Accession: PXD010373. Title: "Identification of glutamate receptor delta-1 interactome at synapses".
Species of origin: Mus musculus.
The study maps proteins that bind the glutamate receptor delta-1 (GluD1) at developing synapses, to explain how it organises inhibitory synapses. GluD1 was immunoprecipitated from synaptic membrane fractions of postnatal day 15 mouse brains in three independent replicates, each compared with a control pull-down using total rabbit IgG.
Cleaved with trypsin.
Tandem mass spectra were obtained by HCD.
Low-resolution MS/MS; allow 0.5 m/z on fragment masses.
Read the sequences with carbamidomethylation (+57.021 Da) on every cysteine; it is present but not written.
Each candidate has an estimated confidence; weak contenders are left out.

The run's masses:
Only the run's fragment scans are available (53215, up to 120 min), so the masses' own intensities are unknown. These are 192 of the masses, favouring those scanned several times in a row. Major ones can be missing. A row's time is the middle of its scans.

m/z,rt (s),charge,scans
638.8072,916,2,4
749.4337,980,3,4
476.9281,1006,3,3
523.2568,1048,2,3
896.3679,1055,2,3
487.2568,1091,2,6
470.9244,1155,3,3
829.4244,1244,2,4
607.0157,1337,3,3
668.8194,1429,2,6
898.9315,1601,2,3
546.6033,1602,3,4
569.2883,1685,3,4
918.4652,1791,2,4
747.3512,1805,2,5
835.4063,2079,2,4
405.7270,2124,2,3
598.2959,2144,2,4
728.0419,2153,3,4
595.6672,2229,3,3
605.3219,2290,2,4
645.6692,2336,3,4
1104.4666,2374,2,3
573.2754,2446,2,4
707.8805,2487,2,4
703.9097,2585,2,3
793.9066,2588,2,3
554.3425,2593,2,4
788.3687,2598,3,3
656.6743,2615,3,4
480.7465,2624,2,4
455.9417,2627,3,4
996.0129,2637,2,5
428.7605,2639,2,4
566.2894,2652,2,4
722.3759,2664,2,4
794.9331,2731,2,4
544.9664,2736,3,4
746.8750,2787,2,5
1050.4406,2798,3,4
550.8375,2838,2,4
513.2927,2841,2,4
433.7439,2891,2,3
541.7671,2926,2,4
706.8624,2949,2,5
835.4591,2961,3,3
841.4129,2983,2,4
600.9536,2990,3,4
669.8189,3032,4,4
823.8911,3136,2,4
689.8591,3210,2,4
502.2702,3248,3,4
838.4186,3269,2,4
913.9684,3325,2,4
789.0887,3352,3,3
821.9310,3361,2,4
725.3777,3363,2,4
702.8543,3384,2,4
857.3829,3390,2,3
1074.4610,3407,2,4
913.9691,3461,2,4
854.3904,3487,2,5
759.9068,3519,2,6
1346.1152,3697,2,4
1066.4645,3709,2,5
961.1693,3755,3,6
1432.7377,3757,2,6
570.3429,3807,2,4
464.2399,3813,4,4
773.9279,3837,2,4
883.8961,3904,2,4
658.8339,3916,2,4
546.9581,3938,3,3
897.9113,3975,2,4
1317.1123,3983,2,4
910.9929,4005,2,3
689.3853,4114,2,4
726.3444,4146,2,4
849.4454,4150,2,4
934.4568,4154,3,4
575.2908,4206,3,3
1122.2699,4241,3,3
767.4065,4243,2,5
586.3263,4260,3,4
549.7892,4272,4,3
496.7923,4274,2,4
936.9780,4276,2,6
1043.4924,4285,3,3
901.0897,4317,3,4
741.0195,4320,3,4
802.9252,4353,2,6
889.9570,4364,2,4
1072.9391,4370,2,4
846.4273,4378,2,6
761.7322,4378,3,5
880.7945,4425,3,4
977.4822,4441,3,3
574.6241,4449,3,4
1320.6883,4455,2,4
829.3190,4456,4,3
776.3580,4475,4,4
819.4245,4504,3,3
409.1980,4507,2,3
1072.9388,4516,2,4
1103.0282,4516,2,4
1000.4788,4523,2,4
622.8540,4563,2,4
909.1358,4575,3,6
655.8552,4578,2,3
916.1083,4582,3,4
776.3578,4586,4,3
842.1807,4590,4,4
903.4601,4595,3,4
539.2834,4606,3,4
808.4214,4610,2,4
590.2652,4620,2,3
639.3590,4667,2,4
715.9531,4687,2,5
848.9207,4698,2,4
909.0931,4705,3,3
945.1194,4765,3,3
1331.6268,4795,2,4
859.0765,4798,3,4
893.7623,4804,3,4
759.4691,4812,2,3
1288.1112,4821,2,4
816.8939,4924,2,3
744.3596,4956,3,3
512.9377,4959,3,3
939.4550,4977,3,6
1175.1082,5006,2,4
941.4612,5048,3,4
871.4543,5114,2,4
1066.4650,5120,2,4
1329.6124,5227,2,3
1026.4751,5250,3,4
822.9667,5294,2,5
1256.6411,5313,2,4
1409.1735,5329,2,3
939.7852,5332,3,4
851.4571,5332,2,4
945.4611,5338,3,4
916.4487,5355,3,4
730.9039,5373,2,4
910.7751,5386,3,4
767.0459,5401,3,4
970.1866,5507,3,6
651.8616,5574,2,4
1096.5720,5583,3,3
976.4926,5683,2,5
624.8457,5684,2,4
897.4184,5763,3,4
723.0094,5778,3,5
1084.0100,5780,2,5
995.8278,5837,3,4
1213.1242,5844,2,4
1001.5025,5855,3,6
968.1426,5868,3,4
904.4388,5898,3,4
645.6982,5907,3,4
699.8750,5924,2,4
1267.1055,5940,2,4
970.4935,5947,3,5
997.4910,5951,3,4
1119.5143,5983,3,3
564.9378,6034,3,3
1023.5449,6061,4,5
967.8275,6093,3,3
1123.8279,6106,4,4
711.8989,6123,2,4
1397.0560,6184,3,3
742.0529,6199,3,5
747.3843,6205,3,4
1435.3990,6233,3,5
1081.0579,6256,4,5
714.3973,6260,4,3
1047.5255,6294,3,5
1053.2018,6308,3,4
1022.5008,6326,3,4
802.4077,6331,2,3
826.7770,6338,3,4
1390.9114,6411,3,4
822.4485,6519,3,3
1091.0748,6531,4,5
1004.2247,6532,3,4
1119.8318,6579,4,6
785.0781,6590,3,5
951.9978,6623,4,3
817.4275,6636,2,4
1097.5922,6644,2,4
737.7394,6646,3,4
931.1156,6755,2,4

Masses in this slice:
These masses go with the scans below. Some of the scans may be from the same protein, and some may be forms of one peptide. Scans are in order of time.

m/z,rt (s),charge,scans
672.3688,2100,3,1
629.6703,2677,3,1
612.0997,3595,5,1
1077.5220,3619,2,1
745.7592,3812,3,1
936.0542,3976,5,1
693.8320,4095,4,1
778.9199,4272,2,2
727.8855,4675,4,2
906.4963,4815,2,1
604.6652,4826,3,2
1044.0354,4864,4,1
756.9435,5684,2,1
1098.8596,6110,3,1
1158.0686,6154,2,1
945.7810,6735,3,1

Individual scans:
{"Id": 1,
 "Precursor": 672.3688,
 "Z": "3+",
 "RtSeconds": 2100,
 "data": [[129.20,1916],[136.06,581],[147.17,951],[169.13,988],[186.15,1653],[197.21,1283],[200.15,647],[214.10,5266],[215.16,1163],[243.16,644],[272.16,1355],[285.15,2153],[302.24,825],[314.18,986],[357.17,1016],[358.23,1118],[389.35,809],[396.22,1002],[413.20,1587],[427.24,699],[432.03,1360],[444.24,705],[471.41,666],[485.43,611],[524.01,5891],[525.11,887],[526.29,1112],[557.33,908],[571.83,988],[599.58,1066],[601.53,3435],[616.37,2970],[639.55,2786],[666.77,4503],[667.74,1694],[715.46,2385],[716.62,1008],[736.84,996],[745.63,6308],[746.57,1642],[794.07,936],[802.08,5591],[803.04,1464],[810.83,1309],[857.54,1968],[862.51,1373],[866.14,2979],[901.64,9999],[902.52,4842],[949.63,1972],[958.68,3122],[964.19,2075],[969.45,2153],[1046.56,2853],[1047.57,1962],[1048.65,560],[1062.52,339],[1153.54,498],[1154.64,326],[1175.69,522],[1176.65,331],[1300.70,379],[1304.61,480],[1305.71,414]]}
Matched peaks: y(1) +K at 147.17; y(3) +NK at 389.35; y(5) +NI at 616.37; y(6) +V at 715.46; y(6) 2+ at 358.23; y(7) +F at 862.51; y(7) 2+ at 432.03; y(8) +S at 949.63; y(9) +P at 1046.56; y(9) 2+ at 524.01; y(10) +E at 1175.69; y(11) +E at 1304.61; y(13) 2+ +GK at 745.63; y(14) 2+ +I at 802.08; y(15) 2+ +Q at 866.14; y(16) 2+ +A at 901.64; y(16) 3+ at 601.53; y(17) 2+ +N at 958.68; y(17) 3+ at 639.55; b(2) +VN at 214.10; b(3) +A at 285.15; b(4) +Q at 413.20; b(5) +I at 526.29; b(9) at 969.45; b(11) +PS at 1153.54; b(12) +F at 1300.70; b(4)-NH3 at 396.22; a(2) at 186.15; y(6) M+1 at 716.62; y(9) M+1 at 1047.57; b(11) M+1 at 1154.64; y(10) M+1 at 1176.65; y(11) M+1 at 1305.71
Possible sequences:
- VNAQIGKEEPSFVNINKK (99%)

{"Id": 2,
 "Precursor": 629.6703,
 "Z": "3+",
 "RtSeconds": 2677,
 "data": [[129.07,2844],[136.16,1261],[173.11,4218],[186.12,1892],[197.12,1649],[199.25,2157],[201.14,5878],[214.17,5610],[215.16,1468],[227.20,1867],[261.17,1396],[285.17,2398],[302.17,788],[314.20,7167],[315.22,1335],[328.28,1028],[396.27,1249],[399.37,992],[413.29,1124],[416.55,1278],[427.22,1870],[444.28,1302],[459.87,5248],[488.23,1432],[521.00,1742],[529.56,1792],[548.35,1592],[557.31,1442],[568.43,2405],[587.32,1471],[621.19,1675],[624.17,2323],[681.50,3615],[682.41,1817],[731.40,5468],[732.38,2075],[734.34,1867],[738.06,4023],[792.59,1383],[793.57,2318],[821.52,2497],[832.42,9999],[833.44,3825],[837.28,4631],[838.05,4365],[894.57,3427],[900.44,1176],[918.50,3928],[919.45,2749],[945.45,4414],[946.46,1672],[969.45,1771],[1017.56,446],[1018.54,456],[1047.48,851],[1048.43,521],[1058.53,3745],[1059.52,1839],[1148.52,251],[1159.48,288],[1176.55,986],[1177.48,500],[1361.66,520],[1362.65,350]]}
Against scan 1, this peptide measures about 128.10 Da lighter. The peaks in common include that scan's b(2), b(3), b(4) and b(9). Moved by the same mass: scan 1's y(3) to 261.17 (y(2) here), y(5) to 488.23 (y(4) here), y(6) to 587.32 (y(5) here), y(7) to 734.34 (y(6) here), y(8) to 821.52 (y(7) here).
Matched peaks: y(2) +NK at 261.17; y(4) +NI at 488.23; y(5) +V at 587.32; y(6) +F at 734.34; y(7) +S at 821.52; y(8) +P at 918.50; y(8) 2+ at 459.87; y(9) +E at 1047.48; y(10) +E at 1176.55; y(12) +GK at 1361.66; y(12) 2+ at 681.50; y(13) 2+ +I at 738.06; y(15) 2+ +AQ at 837.28; y(16) 2+ +N at 894.57; b(2) +VN at 214.17; b(3) +A at 285.17; b(4) +Q at 413.29; b(9) at 969.45; y(1)-H2O at 129.07; y(10)-NH3 at 1159.48; b(2)-NH3 at 197.12; b(4)-NH3 at 396.27; b(11)-H2O 2+ at 568.43; a(2) at 186.12; y(8) M+1 at 919.45; y(9) M+1 at 1048.43; y(10) M+1 at 1177.48; y(12) M+1 at 1362.65
Possible sequences:
- VNAQIGKEEPSFVNINK (99%)

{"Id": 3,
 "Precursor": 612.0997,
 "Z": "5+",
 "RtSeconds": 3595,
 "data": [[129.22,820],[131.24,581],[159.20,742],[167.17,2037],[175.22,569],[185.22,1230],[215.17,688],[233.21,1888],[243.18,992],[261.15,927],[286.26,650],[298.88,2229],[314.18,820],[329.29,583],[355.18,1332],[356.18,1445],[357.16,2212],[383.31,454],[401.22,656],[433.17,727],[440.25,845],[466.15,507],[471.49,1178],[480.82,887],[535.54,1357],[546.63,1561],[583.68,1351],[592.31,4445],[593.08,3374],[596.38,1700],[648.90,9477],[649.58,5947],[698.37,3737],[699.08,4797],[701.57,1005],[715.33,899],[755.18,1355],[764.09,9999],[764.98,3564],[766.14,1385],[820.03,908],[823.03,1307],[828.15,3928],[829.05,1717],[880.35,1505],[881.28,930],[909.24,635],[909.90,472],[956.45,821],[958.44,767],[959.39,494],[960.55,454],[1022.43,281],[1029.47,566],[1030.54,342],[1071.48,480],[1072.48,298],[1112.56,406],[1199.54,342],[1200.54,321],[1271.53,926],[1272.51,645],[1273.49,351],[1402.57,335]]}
Matched peaks: y(1) +R at 175.22; y(4) +HRQ at 596.38; y(4) 2+ at 298.88; y(5) 2+ +D at 356.18; y(7) 2+ +TE at 471.49; y(8) 2+ +Q at 535.54; y(9) 2+ +N at 592.31; y(10) 2+ +L at 648.90; y(11) 2+ +V at 698.37; y(12) 2+ +M at 764.09; y(13) 2+ +Q at 828.15; y(22) 3+ at 880.35; y(23) 3+ +S at 909.24; b(2) +EM at 261.15; b(13) at 1402.57; y(2)-NH3 at 286.26; b(2)-H2O at 243.18; b(3)-H2O at 314.18; b(4)-H2O at 401.22; b(12)-H2O at 1271.53; a(2) at 233.21
Possible sequences:
- EMASGVNTRIDDLQMVLNQTEDHRQR (99%)

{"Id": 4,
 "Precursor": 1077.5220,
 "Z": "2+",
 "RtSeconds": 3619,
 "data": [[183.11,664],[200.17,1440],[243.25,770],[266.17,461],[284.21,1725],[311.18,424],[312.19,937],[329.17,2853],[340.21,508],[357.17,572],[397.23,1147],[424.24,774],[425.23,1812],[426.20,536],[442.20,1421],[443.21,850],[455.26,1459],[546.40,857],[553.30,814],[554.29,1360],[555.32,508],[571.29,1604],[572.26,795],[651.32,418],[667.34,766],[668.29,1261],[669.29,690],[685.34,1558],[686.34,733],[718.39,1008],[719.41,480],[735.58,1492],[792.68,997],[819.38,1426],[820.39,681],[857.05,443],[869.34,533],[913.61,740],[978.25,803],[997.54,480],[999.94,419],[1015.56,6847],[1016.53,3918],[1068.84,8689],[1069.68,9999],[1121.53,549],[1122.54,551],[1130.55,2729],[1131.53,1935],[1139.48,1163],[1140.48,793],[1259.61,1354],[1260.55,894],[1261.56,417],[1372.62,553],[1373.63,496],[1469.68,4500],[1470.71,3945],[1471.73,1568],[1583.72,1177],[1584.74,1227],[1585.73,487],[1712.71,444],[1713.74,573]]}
Matched peaks: y(2) +HK at 284.21; y(4) +YV at 546.40; y(6) +GD at 718.39; y(7) +T at 819.38; y(9) +PV at 1015.56; y(10) +D at 1130.55; y(11) +E at 1259.61; y(12) +L at 1372.62; y(13) +P at 1469.68; y(13) 2+ at 735.58; y(14) +N at 1583.72; y(14) 2+ at 792.68; y(15) +E at 1712.71; y(15) 2+ at 857.05; y(16) 2+ +I at 913.61; y(17) 2+ +E at 978.25; b(2) +QA at 200.17; b(3) +E at 329.17; b(4) +I at 442.20; b(5) +E at 571.29; b(6) +N at 685.34; b(10) at 1139.48; y(2)-H2O at 266.17; y(9)-H2O at 997.54; b(2)-NH3 at 183.11; b(3)-H2O at 311.18; b(3)-NH3 at 312.19; b(4)-H2O at 424.24; b(4)-NH3 at 425.23; b(5)-H2O at 553.30; b(5)-NH3 at 554.29; b(6)-H2O at 667.34; b(6)-NH3 at 668.29; b(10)-H2O at 1121.53; b(10)-NH3 at 1122.54; p-H2O 2+ at 1068.84; b(4)-NH3 M+1 at 426.20; b(5)-NH3 M+1 at 555.32; b(5) M+1 at 572.26; b(6)-NH3 M+1 at 669.29; b(6) M+1 at 686.34; y(6) M+1 at 719.41; y(7) M+1 at 820.39; y(9) M+1 at 1016.53; y(10) M+1 at 1131.53; b(10) M+1 at 1140.48; y(11) M+1 at 1260.55; y(12) M+1 at 1373.63; y(13) M+1 at 1470.71; y(14) M+1 at 1584.74; y(15) M+1 at 1713.74
Possible sequences:
- QAEIENPLEDPVTGDYVHK (99%)

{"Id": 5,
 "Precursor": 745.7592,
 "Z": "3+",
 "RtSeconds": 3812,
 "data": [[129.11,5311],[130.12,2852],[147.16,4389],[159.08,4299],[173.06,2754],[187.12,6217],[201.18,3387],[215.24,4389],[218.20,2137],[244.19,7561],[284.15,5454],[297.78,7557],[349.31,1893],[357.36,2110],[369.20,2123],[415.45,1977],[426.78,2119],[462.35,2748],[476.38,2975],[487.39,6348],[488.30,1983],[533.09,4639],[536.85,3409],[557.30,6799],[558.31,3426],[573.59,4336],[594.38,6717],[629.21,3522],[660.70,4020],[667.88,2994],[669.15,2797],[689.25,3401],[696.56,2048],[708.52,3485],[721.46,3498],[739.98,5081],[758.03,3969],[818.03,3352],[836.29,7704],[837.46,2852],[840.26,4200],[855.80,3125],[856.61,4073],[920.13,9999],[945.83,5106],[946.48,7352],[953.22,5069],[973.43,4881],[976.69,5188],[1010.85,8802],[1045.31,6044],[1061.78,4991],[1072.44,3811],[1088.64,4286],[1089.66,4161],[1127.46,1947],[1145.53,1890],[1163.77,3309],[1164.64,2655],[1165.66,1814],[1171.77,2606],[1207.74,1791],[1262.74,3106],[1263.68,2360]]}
Matched peaks: y(1) +K at 147.16; y(2) +A at 218.20; y(7) at 721.46; y(8) +D at 836.29; y(9) +H at 973.43; y(9) 2+ at 487.39; y(10) +V at 1072.44; y(10) 2+ at 536.85; y(11) +V at 1171.77; y(16) 2+ at 855.80; y(17) 2+ +Q at 920.13; y(18) 2+ +I at 976.69; y(19) 3+ +L at 689.25; y(20) 2+ +G at 1061.78; b(3) +IGL at 284.15; b(7) at 696.56; b(8) 2+ +R at 426.78; b(9) 2+ +V at 476.38; b(10) 2+ +L at 533.09; b(11) +V at 1163.77; b(12) +V at 1262.74; b(14) 2+ +HD at 758.03; b(18) 2+ at 953.22; b(20) 2+ +LA at 1045.31; y(1)-H2O at 129.11; a(4) at 369.20; p-H2O 3+ at 739.98; y(8) M+1 at 837.46; b(11) M+1 at 1164.64; b(12) M+1 at 1263.68
Possible sequences:
- IGLIQGNRVLVVHDGFEGLAK (99%)

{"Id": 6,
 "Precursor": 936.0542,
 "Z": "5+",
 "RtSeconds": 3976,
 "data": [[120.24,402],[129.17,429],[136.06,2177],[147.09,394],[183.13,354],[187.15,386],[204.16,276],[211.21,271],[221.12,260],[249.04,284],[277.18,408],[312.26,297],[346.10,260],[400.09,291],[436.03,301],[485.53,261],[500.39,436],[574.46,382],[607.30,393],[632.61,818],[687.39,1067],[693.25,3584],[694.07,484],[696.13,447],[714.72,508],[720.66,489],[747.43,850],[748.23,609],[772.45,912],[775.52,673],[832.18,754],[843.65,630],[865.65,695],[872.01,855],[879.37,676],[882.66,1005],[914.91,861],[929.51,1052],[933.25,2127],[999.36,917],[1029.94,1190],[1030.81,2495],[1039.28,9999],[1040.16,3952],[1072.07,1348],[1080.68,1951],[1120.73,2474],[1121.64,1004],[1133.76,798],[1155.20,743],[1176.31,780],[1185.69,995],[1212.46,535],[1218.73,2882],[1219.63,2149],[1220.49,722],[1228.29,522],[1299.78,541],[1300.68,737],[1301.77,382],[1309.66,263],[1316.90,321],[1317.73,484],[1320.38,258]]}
Matched peaks: y(1) +K at 147.09; y(13) 2+ at 775.52; y(14) 2+ +I at 832.18; y(15) 2+ +T at 882.66; y(16) 2+ +T at 933.25; b(4) at 400.09; b(7) +DQE at 772.45; b(12) at 1299.78; b(15) 2+ +KEE at 843.65; b(18) 2+ +EED at 1029.94; b(21) 2+ +TFE at 1218.73; y(18) 2+ or b(10) at 1039.28; b(19) 2+ or y(9)-NH3 at 1080.68; imm. F at 120.24; imm. Y at 136.06
Possible sequences:
- AVTKDQEPIGEMKEEEEDTFEYPDTTIDLSHLQSQRPLQK at M+1 (90%)

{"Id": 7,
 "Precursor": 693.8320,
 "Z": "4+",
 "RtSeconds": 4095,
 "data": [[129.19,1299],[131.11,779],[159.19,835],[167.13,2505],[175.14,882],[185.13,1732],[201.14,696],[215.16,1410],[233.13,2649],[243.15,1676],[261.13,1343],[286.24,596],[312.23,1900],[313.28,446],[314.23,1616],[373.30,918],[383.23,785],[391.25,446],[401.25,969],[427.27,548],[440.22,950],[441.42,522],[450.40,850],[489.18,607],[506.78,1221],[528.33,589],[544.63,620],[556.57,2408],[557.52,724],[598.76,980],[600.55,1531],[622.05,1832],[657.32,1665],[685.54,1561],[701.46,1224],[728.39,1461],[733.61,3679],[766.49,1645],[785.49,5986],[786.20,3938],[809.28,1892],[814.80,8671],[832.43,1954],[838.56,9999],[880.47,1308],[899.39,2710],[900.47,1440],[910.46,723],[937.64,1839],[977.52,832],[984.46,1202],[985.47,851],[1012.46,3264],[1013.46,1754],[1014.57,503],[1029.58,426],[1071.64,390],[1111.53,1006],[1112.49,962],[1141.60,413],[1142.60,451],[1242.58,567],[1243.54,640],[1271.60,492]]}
Against scan 3, this peptide measures about 284.16 Da lighter. Recurring here: that scan's b(2) and y(1). Shifted by that mass, divided by the ion's charge: scan 3's y(4) to 312.23 (y(2) here), y(9) 2+ to 450.40 (y(7) 2+ here), y(10) 2+ to 506.78 (y(8) 2+ here), y(11) 2+ to 556.57 (y(9) 2+ here), y(12) 2+ to 622.05 (y(10) 2+ here).
Matched peaks: y(1) +R at 175.14; y(2) +H at 312.23; y(3) +D at 427.27; y(5) +TE at 657.32; y(7) +NQ at 899.39; y(7) 2+ at 450.40; y(8) +L at 1012.46; y(8) 2+ at 506.78; y(9) +V at 1111.53; y(9) 2+ at 556.57; y(10) +M at 1242.58; y(10) 2+ at 622.05; y(21) 3+ at 814.80; y(22) 3+ +A at 838.56; b(2) +EM at 261.13; b(2) 2+ at 131.11; b(17) 2+ at 937.64; b(2)-H2O at 243.15; b(3)-H2O at 314.23; b(4)-H2O at 401.25; b(12)-H2O at 1271.60; a(2) at 233.13; a(4) at 391.25; y(18) 3+ or y(12)-H2O 2+ at 733.61; y(6) or y(20) 3+ at 785.49; y(7) M+1 at 900.47; y(8) M+1 at 1013.46
Possible sequences:
- EMASGVNTRIDDLQMVLNQTEDHR (99%)

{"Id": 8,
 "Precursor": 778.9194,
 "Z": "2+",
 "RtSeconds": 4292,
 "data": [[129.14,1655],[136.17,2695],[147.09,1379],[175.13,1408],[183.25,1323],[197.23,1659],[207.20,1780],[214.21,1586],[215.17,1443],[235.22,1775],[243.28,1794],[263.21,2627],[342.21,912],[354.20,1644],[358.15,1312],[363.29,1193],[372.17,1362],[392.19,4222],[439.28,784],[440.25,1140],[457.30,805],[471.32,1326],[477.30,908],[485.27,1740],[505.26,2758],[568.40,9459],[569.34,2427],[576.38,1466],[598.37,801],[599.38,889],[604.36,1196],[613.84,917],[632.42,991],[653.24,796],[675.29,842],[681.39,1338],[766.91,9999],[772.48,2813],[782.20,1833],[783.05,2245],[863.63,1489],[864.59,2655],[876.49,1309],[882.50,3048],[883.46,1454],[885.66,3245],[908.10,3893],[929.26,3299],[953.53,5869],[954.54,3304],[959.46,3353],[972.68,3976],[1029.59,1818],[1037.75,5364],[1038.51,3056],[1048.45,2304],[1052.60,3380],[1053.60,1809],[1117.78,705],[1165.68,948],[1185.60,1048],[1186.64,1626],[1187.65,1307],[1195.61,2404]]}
Matched peaks: y(1) +K at 147.09; y(4) +PNL at 471.32; y(5) +P at 568.40; y(6) +L at 681.39; y(8) +SN at 882.50; y(9) +A at 953.53; y(10) +V at 1052.60; y(11) +L at 1165.68; b(2) +FD at 263.21; b(3) +E at 392.19; b(4) +L at 505.26; b(5) +V at 604.36; b(6) +A at 675.29; b(8) +SN at 876.49; y(1)-H2O at 129.14; a(2) at 235.22; a(5) at 576.38; a(4) or y(9) 2+ at 477.30; y(5) M+1 at 569.34; y(8) M+1 at 883.46; y(9) M+1 at 954.54; y(10) M+1 at 1053.60
Possible sequences:
- FDELVASNLPPNLK (99%)

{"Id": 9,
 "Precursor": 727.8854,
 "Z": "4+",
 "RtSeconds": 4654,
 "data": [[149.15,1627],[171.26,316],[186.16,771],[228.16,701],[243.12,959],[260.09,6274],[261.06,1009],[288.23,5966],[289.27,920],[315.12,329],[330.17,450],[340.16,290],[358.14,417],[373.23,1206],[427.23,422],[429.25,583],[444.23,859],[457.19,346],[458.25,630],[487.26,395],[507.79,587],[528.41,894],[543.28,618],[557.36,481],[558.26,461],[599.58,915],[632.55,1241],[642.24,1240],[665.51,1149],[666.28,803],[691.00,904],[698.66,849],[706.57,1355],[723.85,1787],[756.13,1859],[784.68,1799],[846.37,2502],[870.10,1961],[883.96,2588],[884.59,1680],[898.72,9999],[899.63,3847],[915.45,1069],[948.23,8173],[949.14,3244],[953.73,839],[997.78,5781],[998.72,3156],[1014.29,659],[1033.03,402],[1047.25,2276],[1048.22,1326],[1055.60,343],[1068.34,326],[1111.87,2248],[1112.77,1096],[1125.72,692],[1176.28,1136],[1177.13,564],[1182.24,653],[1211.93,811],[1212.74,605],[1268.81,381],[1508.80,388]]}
Matched peaks: y(2) +LR at 288.23; y(10) at 1055.60; y(10) 2+ at 528.41; y(12) 2+ +VK at 642.24; y(13) 2+ +E at 706.57; y(14) 2+ +V at 756.13; y(16) 2+ +DL at 870.10; y(17) 2+ +G at 898.72; y(17) 3+ at 599.58; y(18) 2+ +V at 948.23; y(18) 3+ at 632.55; y(19) 2+ +V at 997.78; y(19) 3+ at 665.51; y(20) 2+ +V at 1047.25; y(20) 3+ at 698.66; y(21) 2+ +E at 1111.87; y(22) 2+ +E at 1176.28; y(22) 3+ at 784.68; y(23) 2+ +A at 1211.93; y(24) 2+ +N at 1268.81; y(24) 3+ at 846.37; y(25) 3+ +I at 883.96; b(2) +MQ at 260.09; b(3) +I at 373.23; b(4) +N at 487.26; b(8) at 915.45; b(8) 2+ at 458.25; b(9) 2+ +V at 507.79; y(4)-NH3 at 457.19; b(2)-NH3 at 243.12; b(13)-H2O 2+ at 691.00; b(20)-H2O 2+ at 1033.03
Possible sequences:
- MQINAEEVVVGDLVEVKGGDRVPADLR (99%)

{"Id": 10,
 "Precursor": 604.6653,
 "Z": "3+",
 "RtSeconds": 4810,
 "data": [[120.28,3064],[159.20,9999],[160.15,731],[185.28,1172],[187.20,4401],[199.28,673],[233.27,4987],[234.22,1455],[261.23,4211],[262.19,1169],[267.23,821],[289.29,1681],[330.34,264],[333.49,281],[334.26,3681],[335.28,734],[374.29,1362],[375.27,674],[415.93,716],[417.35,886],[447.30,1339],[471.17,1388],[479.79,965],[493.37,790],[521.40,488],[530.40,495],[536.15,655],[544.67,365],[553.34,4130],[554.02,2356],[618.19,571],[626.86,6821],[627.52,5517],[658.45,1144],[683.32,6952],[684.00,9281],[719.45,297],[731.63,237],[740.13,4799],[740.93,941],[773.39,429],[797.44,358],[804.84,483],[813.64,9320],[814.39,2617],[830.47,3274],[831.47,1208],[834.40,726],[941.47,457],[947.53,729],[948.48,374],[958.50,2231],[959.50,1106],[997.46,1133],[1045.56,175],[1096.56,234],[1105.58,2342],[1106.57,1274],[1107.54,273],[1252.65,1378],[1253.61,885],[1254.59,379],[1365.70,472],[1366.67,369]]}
Matched peaks: y(2) +NR at 289.29; y(3) +K at 417.35; y(4) +L at 530.40; y(5) +Q at 658.45; y(6) +D at 773.39; y(7) +G at 830.47; y(7) 2+ at 415.93; y(8) +Q at 958.50; y(8) 2+ at 479.79; y(9) +F at 1105.58; y(9) 2+ at 553.34; y(10) +F at 1252.65; y(10) 2+ at 626.86; y(11) +I at 1365.70; y(11) 2+ at 683.32; y(12) 2+ +I at 740.13; y(13) 2+ +F at 813.64; b(2) +SV at 187.20; b(3) +F at 334.26; b(4) +I at 447.30; y(8)-NH3 at 941.47; a(2) at 159.20; imm. F at 120.28; y(7) M+1 at 831.47; y(8) M+1 at 959.50; y(9) M+1 at 1106.57; y(10) M+1 at 1253.61; y(11) M+1 at 1366.67
Possible sequences:
- SVFIIFFQGDQLKNR (99%)

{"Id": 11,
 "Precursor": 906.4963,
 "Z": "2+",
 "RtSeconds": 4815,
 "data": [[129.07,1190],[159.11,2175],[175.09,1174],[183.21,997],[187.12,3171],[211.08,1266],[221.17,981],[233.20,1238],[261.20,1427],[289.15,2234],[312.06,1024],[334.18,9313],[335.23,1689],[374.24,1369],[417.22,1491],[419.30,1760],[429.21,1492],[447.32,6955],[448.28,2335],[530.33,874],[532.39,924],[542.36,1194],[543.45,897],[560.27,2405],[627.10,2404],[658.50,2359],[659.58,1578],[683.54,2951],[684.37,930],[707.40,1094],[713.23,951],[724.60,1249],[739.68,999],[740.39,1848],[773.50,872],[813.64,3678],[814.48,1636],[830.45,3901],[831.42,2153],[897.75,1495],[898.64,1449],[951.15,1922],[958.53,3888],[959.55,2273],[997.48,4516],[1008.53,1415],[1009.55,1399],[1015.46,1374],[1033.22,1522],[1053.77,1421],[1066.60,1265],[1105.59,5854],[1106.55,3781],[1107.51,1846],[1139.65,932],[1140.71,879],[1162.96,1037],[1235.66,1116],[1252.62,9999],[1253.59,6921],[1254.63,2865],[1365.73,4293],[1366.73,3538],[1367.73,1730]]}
The same neutral mass as scan 10, in a different charge state and at about the same time. Shared peaks include that scan's y(7), y(8), y(9), y(10), y(10) 2+, y(11), y(11) 2+ and y(13) 2+.
Matched peaks: y(1) +R at 175.09; y(2) +N at 289.15; y(3) +K at 417.22; y(4) +L at 530.33; y(5) +Q at 658.50; y(6) +D at 773.50; y(7) +G at 830.45; y(8) +Q at 958.53; y(9) +F at 1105.59; y(10) +F at 1252.62; y(10) 2+ at 627.10; y(11) +I at 1365.73; y(11) 2+ at 683.54; y(13) 2+ +FI at 813.64; b(2) +SV at 187.12; b(3) +F at 334.18; b(4) +I at 447.32; b(5) +I at 560.27; b(6) +F at 707.40; y(10)-NH3 at 1235.66; b(4)-H2O at 429.21; b(5)-H2O at 542.36; a(2) at 159.11; a(4) at 419.30; a(5) at 532.39; p-H2O 2+ at 897.75; b(4) M+1 at 448.28; y(7) M+1 at 831.42; y(8) M+1 at 959.55; y(9) M+1 at 1106.55; y(10) M+1 at 1253.59; y(11) M+1 at 1366.73
Possible sequences:
- SVFIIFFQGDQLKNR (99%)

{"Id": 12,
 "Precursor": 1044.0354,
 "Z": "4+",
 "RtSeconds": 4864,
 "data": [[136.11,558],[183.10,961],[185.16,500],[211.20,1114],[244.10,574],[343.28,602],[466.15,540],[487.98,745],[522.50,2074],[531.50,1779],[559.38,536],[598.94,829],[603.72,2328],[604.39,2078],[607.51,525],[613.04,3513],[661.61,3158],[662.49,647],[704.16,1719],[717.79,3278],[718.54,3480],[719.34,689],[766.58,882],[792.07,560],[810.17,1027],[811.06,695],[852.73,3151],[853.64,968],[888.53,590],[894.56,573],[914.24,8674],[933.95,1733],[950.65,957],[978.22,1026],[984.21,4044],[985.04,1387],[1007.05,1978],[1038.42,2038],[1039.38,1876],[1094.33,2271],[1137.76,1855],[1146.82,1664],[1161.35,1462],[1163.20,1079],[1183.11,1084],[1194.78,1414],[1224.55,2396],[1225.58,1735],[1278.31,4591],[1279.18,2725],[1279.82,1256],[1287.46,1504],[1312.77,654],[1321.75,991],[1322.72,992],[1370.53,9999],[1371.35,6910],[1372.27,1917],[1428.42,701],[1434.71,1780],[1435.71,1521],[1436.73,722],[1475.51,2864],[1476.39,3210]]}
Matched peaks: y(2) +PK at 244.10; y(5) +PFA at 559.38; y(9) at 888.53; y(20) 2+ at 1094.33; y(21) 2+ +S at 1137.76; y(24) 2+ +PAL at 1278.31; y(26) 2+ +PS at 1370.53; y(26) 3+ at 914.24; y(28) 2+ +PL at 1475.51; y(28) 3+ at 984.21; y(29) 3+ +Y at 1038.42; b(2) +WR at 343.28; b(8) 2+ at 487.98; b(9) 2+ +S at 531.50; b(10) +Y at 1224.55; b(10) 2+ at 613.04; b(11) 2+ +P at 661.61; b(12) +L at 1434.71; b(12) 2+ at 717.79; b(13) 2+ +P at 766.58; b(14) 2+ +S at 810.17; b(17) 2+ +PAL at 950.65; y(25)-H2O 2+ at 1312.77; y(24) 3+ or y(16) 2+ at 852.73; y(25) 2+ or b(11) at 1321.75; imm. Y at 136.11; b(10) M+1 at 1225.58; b(12) M+1 at 1435.71
Possible sequences:
- WRPHSPNVSYPLPSPALSPTERLPFSLEENGGTPFAPK (90%)

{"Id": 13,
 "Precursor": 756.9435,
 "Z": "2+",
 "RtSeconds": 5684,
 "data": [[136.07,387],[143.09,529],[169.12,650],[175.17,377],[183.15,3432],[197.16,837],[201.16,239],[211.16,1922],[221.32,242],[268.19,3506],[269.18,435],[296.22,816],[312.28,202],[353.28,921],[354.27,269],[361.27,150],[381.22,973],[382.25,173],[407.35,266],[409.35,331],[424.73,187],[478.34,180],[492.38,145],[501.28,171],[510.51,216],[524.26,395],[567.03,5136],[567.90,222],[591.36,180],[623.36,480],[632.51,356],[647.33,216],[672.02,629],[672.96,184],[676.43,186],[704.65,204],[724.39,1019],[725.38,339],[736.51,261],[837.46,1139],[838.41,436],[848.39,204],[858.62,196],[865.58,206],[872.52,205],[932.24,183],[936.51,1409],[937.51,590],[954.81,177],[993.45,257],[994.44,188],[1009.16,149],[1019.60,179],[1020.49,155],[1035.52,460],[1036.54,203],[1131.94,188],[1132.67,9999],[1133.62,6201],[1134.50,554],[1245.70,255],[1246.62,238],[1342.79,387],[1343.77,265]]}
Matched peaks: y(1) +R at 175.17; y(11) at 1245.70; y(11) 2+ at 623.36; y(12) +P at 1342.79; y(12) 2+ at 672.02; b(3) +GLP at 268.19; b(9) at 936.51; b(10) +V at 1035.52; b(6)-NH3 at 676.43; a(2) at 143.09; a(7) at 736.51; b(9) M+1 at 937.51; b(10) M+1 at 1036.54; y(11) M+1 at 1246.62; y(12) M+1 at 1343.77
Possible sequences:
- GLPRRLAATVATMR (90%)

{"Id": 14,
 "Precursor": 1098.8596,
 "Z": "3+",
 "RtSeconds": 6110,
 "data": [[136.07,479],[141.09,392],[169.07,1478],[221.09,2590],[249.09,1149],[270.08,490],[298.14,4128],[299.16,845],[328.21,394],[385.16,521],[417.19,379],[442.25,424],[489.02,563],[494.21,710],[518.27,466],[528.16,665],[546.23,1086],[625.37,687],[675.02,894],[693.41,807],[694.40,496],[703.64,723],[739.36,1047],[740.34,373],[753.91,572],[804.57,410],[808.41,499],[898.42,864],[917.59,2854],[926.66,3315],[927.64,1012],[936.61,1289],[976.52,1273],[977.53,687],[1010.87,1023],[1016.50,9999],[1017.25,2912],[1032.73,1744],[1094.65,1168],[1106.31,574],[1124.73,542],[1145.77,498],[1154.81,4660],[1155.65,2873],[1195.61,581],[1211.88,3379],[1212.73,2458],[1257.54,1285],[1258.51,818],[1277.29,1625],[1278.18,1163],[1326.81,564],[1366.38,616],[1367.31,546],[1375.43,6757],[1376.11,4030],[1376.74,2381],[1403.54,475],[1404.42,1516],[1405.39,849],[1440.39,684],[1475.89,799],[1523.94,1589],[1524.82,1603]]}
Matched peaks: y(5) at 693.41; y(6) +D at 808.41; y(8) +PA at 976.52; y(8) 2+ at 489.02; y(11) 2+ +PQF at 675.02; y(12) 2+ +G at 703.64; y(13) 2+ +T at 753.91; y(14) 2+ +T at 804.57; y(16) 2+ +PF at 926.66; y(18) 2+ +PD at 1032.73; y(19) 2+ +F at 1106.31; y(20) 2+ +P at 1154.81; y(21) 2+ +N at 1211.88; y(22) 2+ +M at 1277.29; y(23) 2+ +V at 1326.81; y(27) 2+ at 1523.94; y(27) 3+ at 1016.50; b(2) +TF at 249.09; b(4) +PA at 417.19; y(20)-H2O 2+ at 1145.77; b(3)-H2O at 328.21; b(6)-H2O at 625.37; b(17)-H2O 2+ at 936.61; a(2) at 221.09; a(5) at 518.27; y(4) or b(5) at 546.23; y(16)-H2O 2+ or y(24) 3+ at 917.59; y(24) 2+ or b(25) 2+ at 1375.43; y(8) M+1 at 977.53
Possible sequences:
- TFPAEPVMNPFPDPFTTGPQFPADFRENK (99%)

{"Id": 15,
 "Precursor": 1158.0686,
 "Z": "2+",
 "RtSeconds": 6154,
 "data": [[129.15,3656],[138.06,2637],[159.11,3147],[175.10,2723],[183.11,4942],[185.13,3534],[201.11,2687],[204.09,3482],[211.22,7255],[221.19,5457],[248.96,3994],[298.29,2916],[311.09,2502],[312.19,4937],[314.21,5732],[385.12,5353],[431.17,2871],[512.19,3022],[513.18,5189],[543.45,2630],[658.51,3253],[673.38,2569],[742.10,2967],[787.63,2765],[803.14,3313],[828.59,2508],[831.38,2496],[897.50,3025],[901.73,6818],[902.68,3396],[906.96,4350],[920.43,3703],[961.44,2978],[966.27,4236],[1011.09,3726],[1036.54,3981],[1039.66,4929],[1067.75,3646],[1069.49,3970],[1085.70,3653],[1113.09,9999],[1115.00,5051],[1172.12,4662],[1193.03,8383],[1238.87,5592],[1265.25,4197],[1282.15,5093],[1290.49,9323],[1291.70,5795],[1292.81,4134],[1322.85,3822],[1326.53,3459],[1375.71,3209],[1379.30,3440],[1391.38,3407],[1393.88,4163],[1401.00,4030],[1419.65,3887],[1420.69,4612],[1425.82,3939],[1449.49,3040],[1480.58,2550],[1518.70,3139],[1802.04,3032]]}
Matched peaks: y(1) +R at 175.10; y(5) at 658.51; y(6) +E at 787.63; y(10) at 1290.49; y(11) +E at 1419.65; y(12) +V at 1518.70; y(14) +PW at 1802.04; y(14) 2+ at 901.73; b(2) +AI at 185.13; b(3) +E at 314.21; b(5) +AQ at 513.18; y(3) or b(4) at 385.12; imm. W at 159.11
Possible sequences:
- AIEAQPWVEPGYWESWPIR at M+1 (99%)

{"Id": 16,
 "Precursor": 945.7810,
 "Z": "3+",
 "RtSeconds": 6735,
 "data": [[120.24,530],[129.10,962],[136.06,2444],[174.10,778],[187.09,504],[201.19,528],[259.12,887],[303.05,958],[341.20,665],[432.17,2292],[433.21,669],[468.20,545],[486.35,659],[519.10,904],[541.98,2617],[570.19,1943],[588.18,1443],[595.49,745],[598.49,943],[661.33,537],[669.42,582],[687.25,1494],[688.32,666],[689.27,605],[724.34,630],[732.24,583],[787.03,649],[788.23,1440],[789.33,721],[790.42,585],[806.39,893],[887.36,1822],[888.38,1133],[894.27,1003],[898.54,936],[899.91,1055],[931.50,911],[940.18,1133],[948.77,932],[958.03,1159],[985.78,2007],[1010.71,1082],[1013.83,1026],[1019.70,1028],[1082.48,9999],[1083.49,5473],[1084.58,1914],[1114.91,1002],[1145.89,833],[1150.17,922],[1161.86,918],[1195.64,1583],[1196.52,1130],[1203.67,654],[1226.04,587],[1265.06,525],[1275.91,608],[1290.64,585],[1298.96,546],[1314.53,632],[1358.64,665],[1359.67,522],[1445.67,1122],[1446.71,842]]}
Matched peaks: y(5) at 595.49; y(6) +E at 724.34; y(8) +SS at 898.54; y(10) +PS at 1082.48; y(10) 2+ at 541.98; y(11) +L at 1195.64; y(11) 2+ at 598.49; y(12) +Y at 1358.64; y(13) +S at 1445.67; b(1) +[Acetyl]-M at 174.10; b(2) +E at 303.05; b(4) +ES at 519.10; b(7) +SVT at 806.39; y(22)-H2O 2+ at 1150.17; b(5)-H2O at 588.18; b(6)-H2O at 687.25; b(7)-H2O at 788.23; b(3) or y(4) at 432.17; b(8)-H2O or y(16) 2+ at 887.36; p-H2O 3+ at 940.18; imm. Y at 136.06; b(6)-H2O M+1 at 688.32; b(7)-H2O M+1 at 789.33; y(10) M+1 at 1083.49; y(11) M+1 at 1196.52; y(12) M+1 at 1359.67; y(13) M+1 at 1446.71
Possible sequences:
- [Acetyl]-MEESSVTVGTIDVSYLPSSSEYSLGR (99%)

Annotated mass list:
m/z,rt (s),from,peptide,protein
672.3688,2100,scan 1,VNAQIGKEEPSFVNINKK,Epb41l4b
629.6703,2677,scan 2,VNAQIGKEEPSFVNINK,Epb41l4b
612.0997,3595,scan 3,EMASGVNTRIDDLQMVLNQTEDHRQR,Atp6v0a1
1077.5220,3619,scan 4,QAEIENPLEDPVTGDYVHK,Atp6v0a1
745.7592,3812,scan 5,IGLIQGNRVLVVHDGFEGLAK,Pfkm
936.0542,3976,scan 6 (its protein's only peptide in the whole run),AVTKDQEPIGEMKEEEEDTFEYPDTTIDLSHLQSQRPLQK at M+1,Nemf (rests on one peptide)
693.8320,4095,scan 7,EMASGVNTRIDDLQMVLNQTEDHR,Atp6v0a1
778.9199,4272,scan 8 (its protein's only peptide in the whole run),FDELVASNLPPNLK,Mrpl50 (rests on one peptide)
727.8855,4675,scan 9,MQINAEEVVVGDLVEVKGGDRVPADLR,Atp1a2
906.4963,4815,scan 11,SVFIIFFQGDQLKNR,Atp6v0a1
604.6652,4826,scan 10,SVFIIFFQGDQLKNR,Atp6v0a1
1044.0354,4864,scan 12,WRPHSPNVSYPLPSPALSPTERLPFSLEENGGTPFAPK,Epb41l4b
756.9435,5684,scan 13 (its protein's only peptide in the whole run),GLPRRLAATVATMR,Cog7 (rests on one peptide)
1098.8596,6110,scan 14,TFPAEPVMNPFPDPFTTGPQFPADFRENK,Epb41l4b
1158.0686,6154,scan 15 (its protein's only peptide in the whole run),AIEAQPWVEPGYWESWPIR at M+1,Lrrc61 (rests on one peptide)
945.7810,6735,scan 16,[Acetyl]-MEESSVTVGTIDVSYLPSSSEYSLGR,Gpam

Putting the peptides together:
- Scans 1, 2, 12 and 14: 4 peptides of Erythrocyte membrane protein band 4.1 like 4b (Epb41l4b, A2ALK6). These scans cover residues 462-499, 618-635 and 807-835 of its 899 residues.
- Scans 3, 4, 7, 10 and 11: 4 peptides of V-type proton ATPase 116 kDa subunit a 1 (Atp6v0a1, Q9Z1G4). These scans cover residues 206-239 and 263-288 of its 839 residues.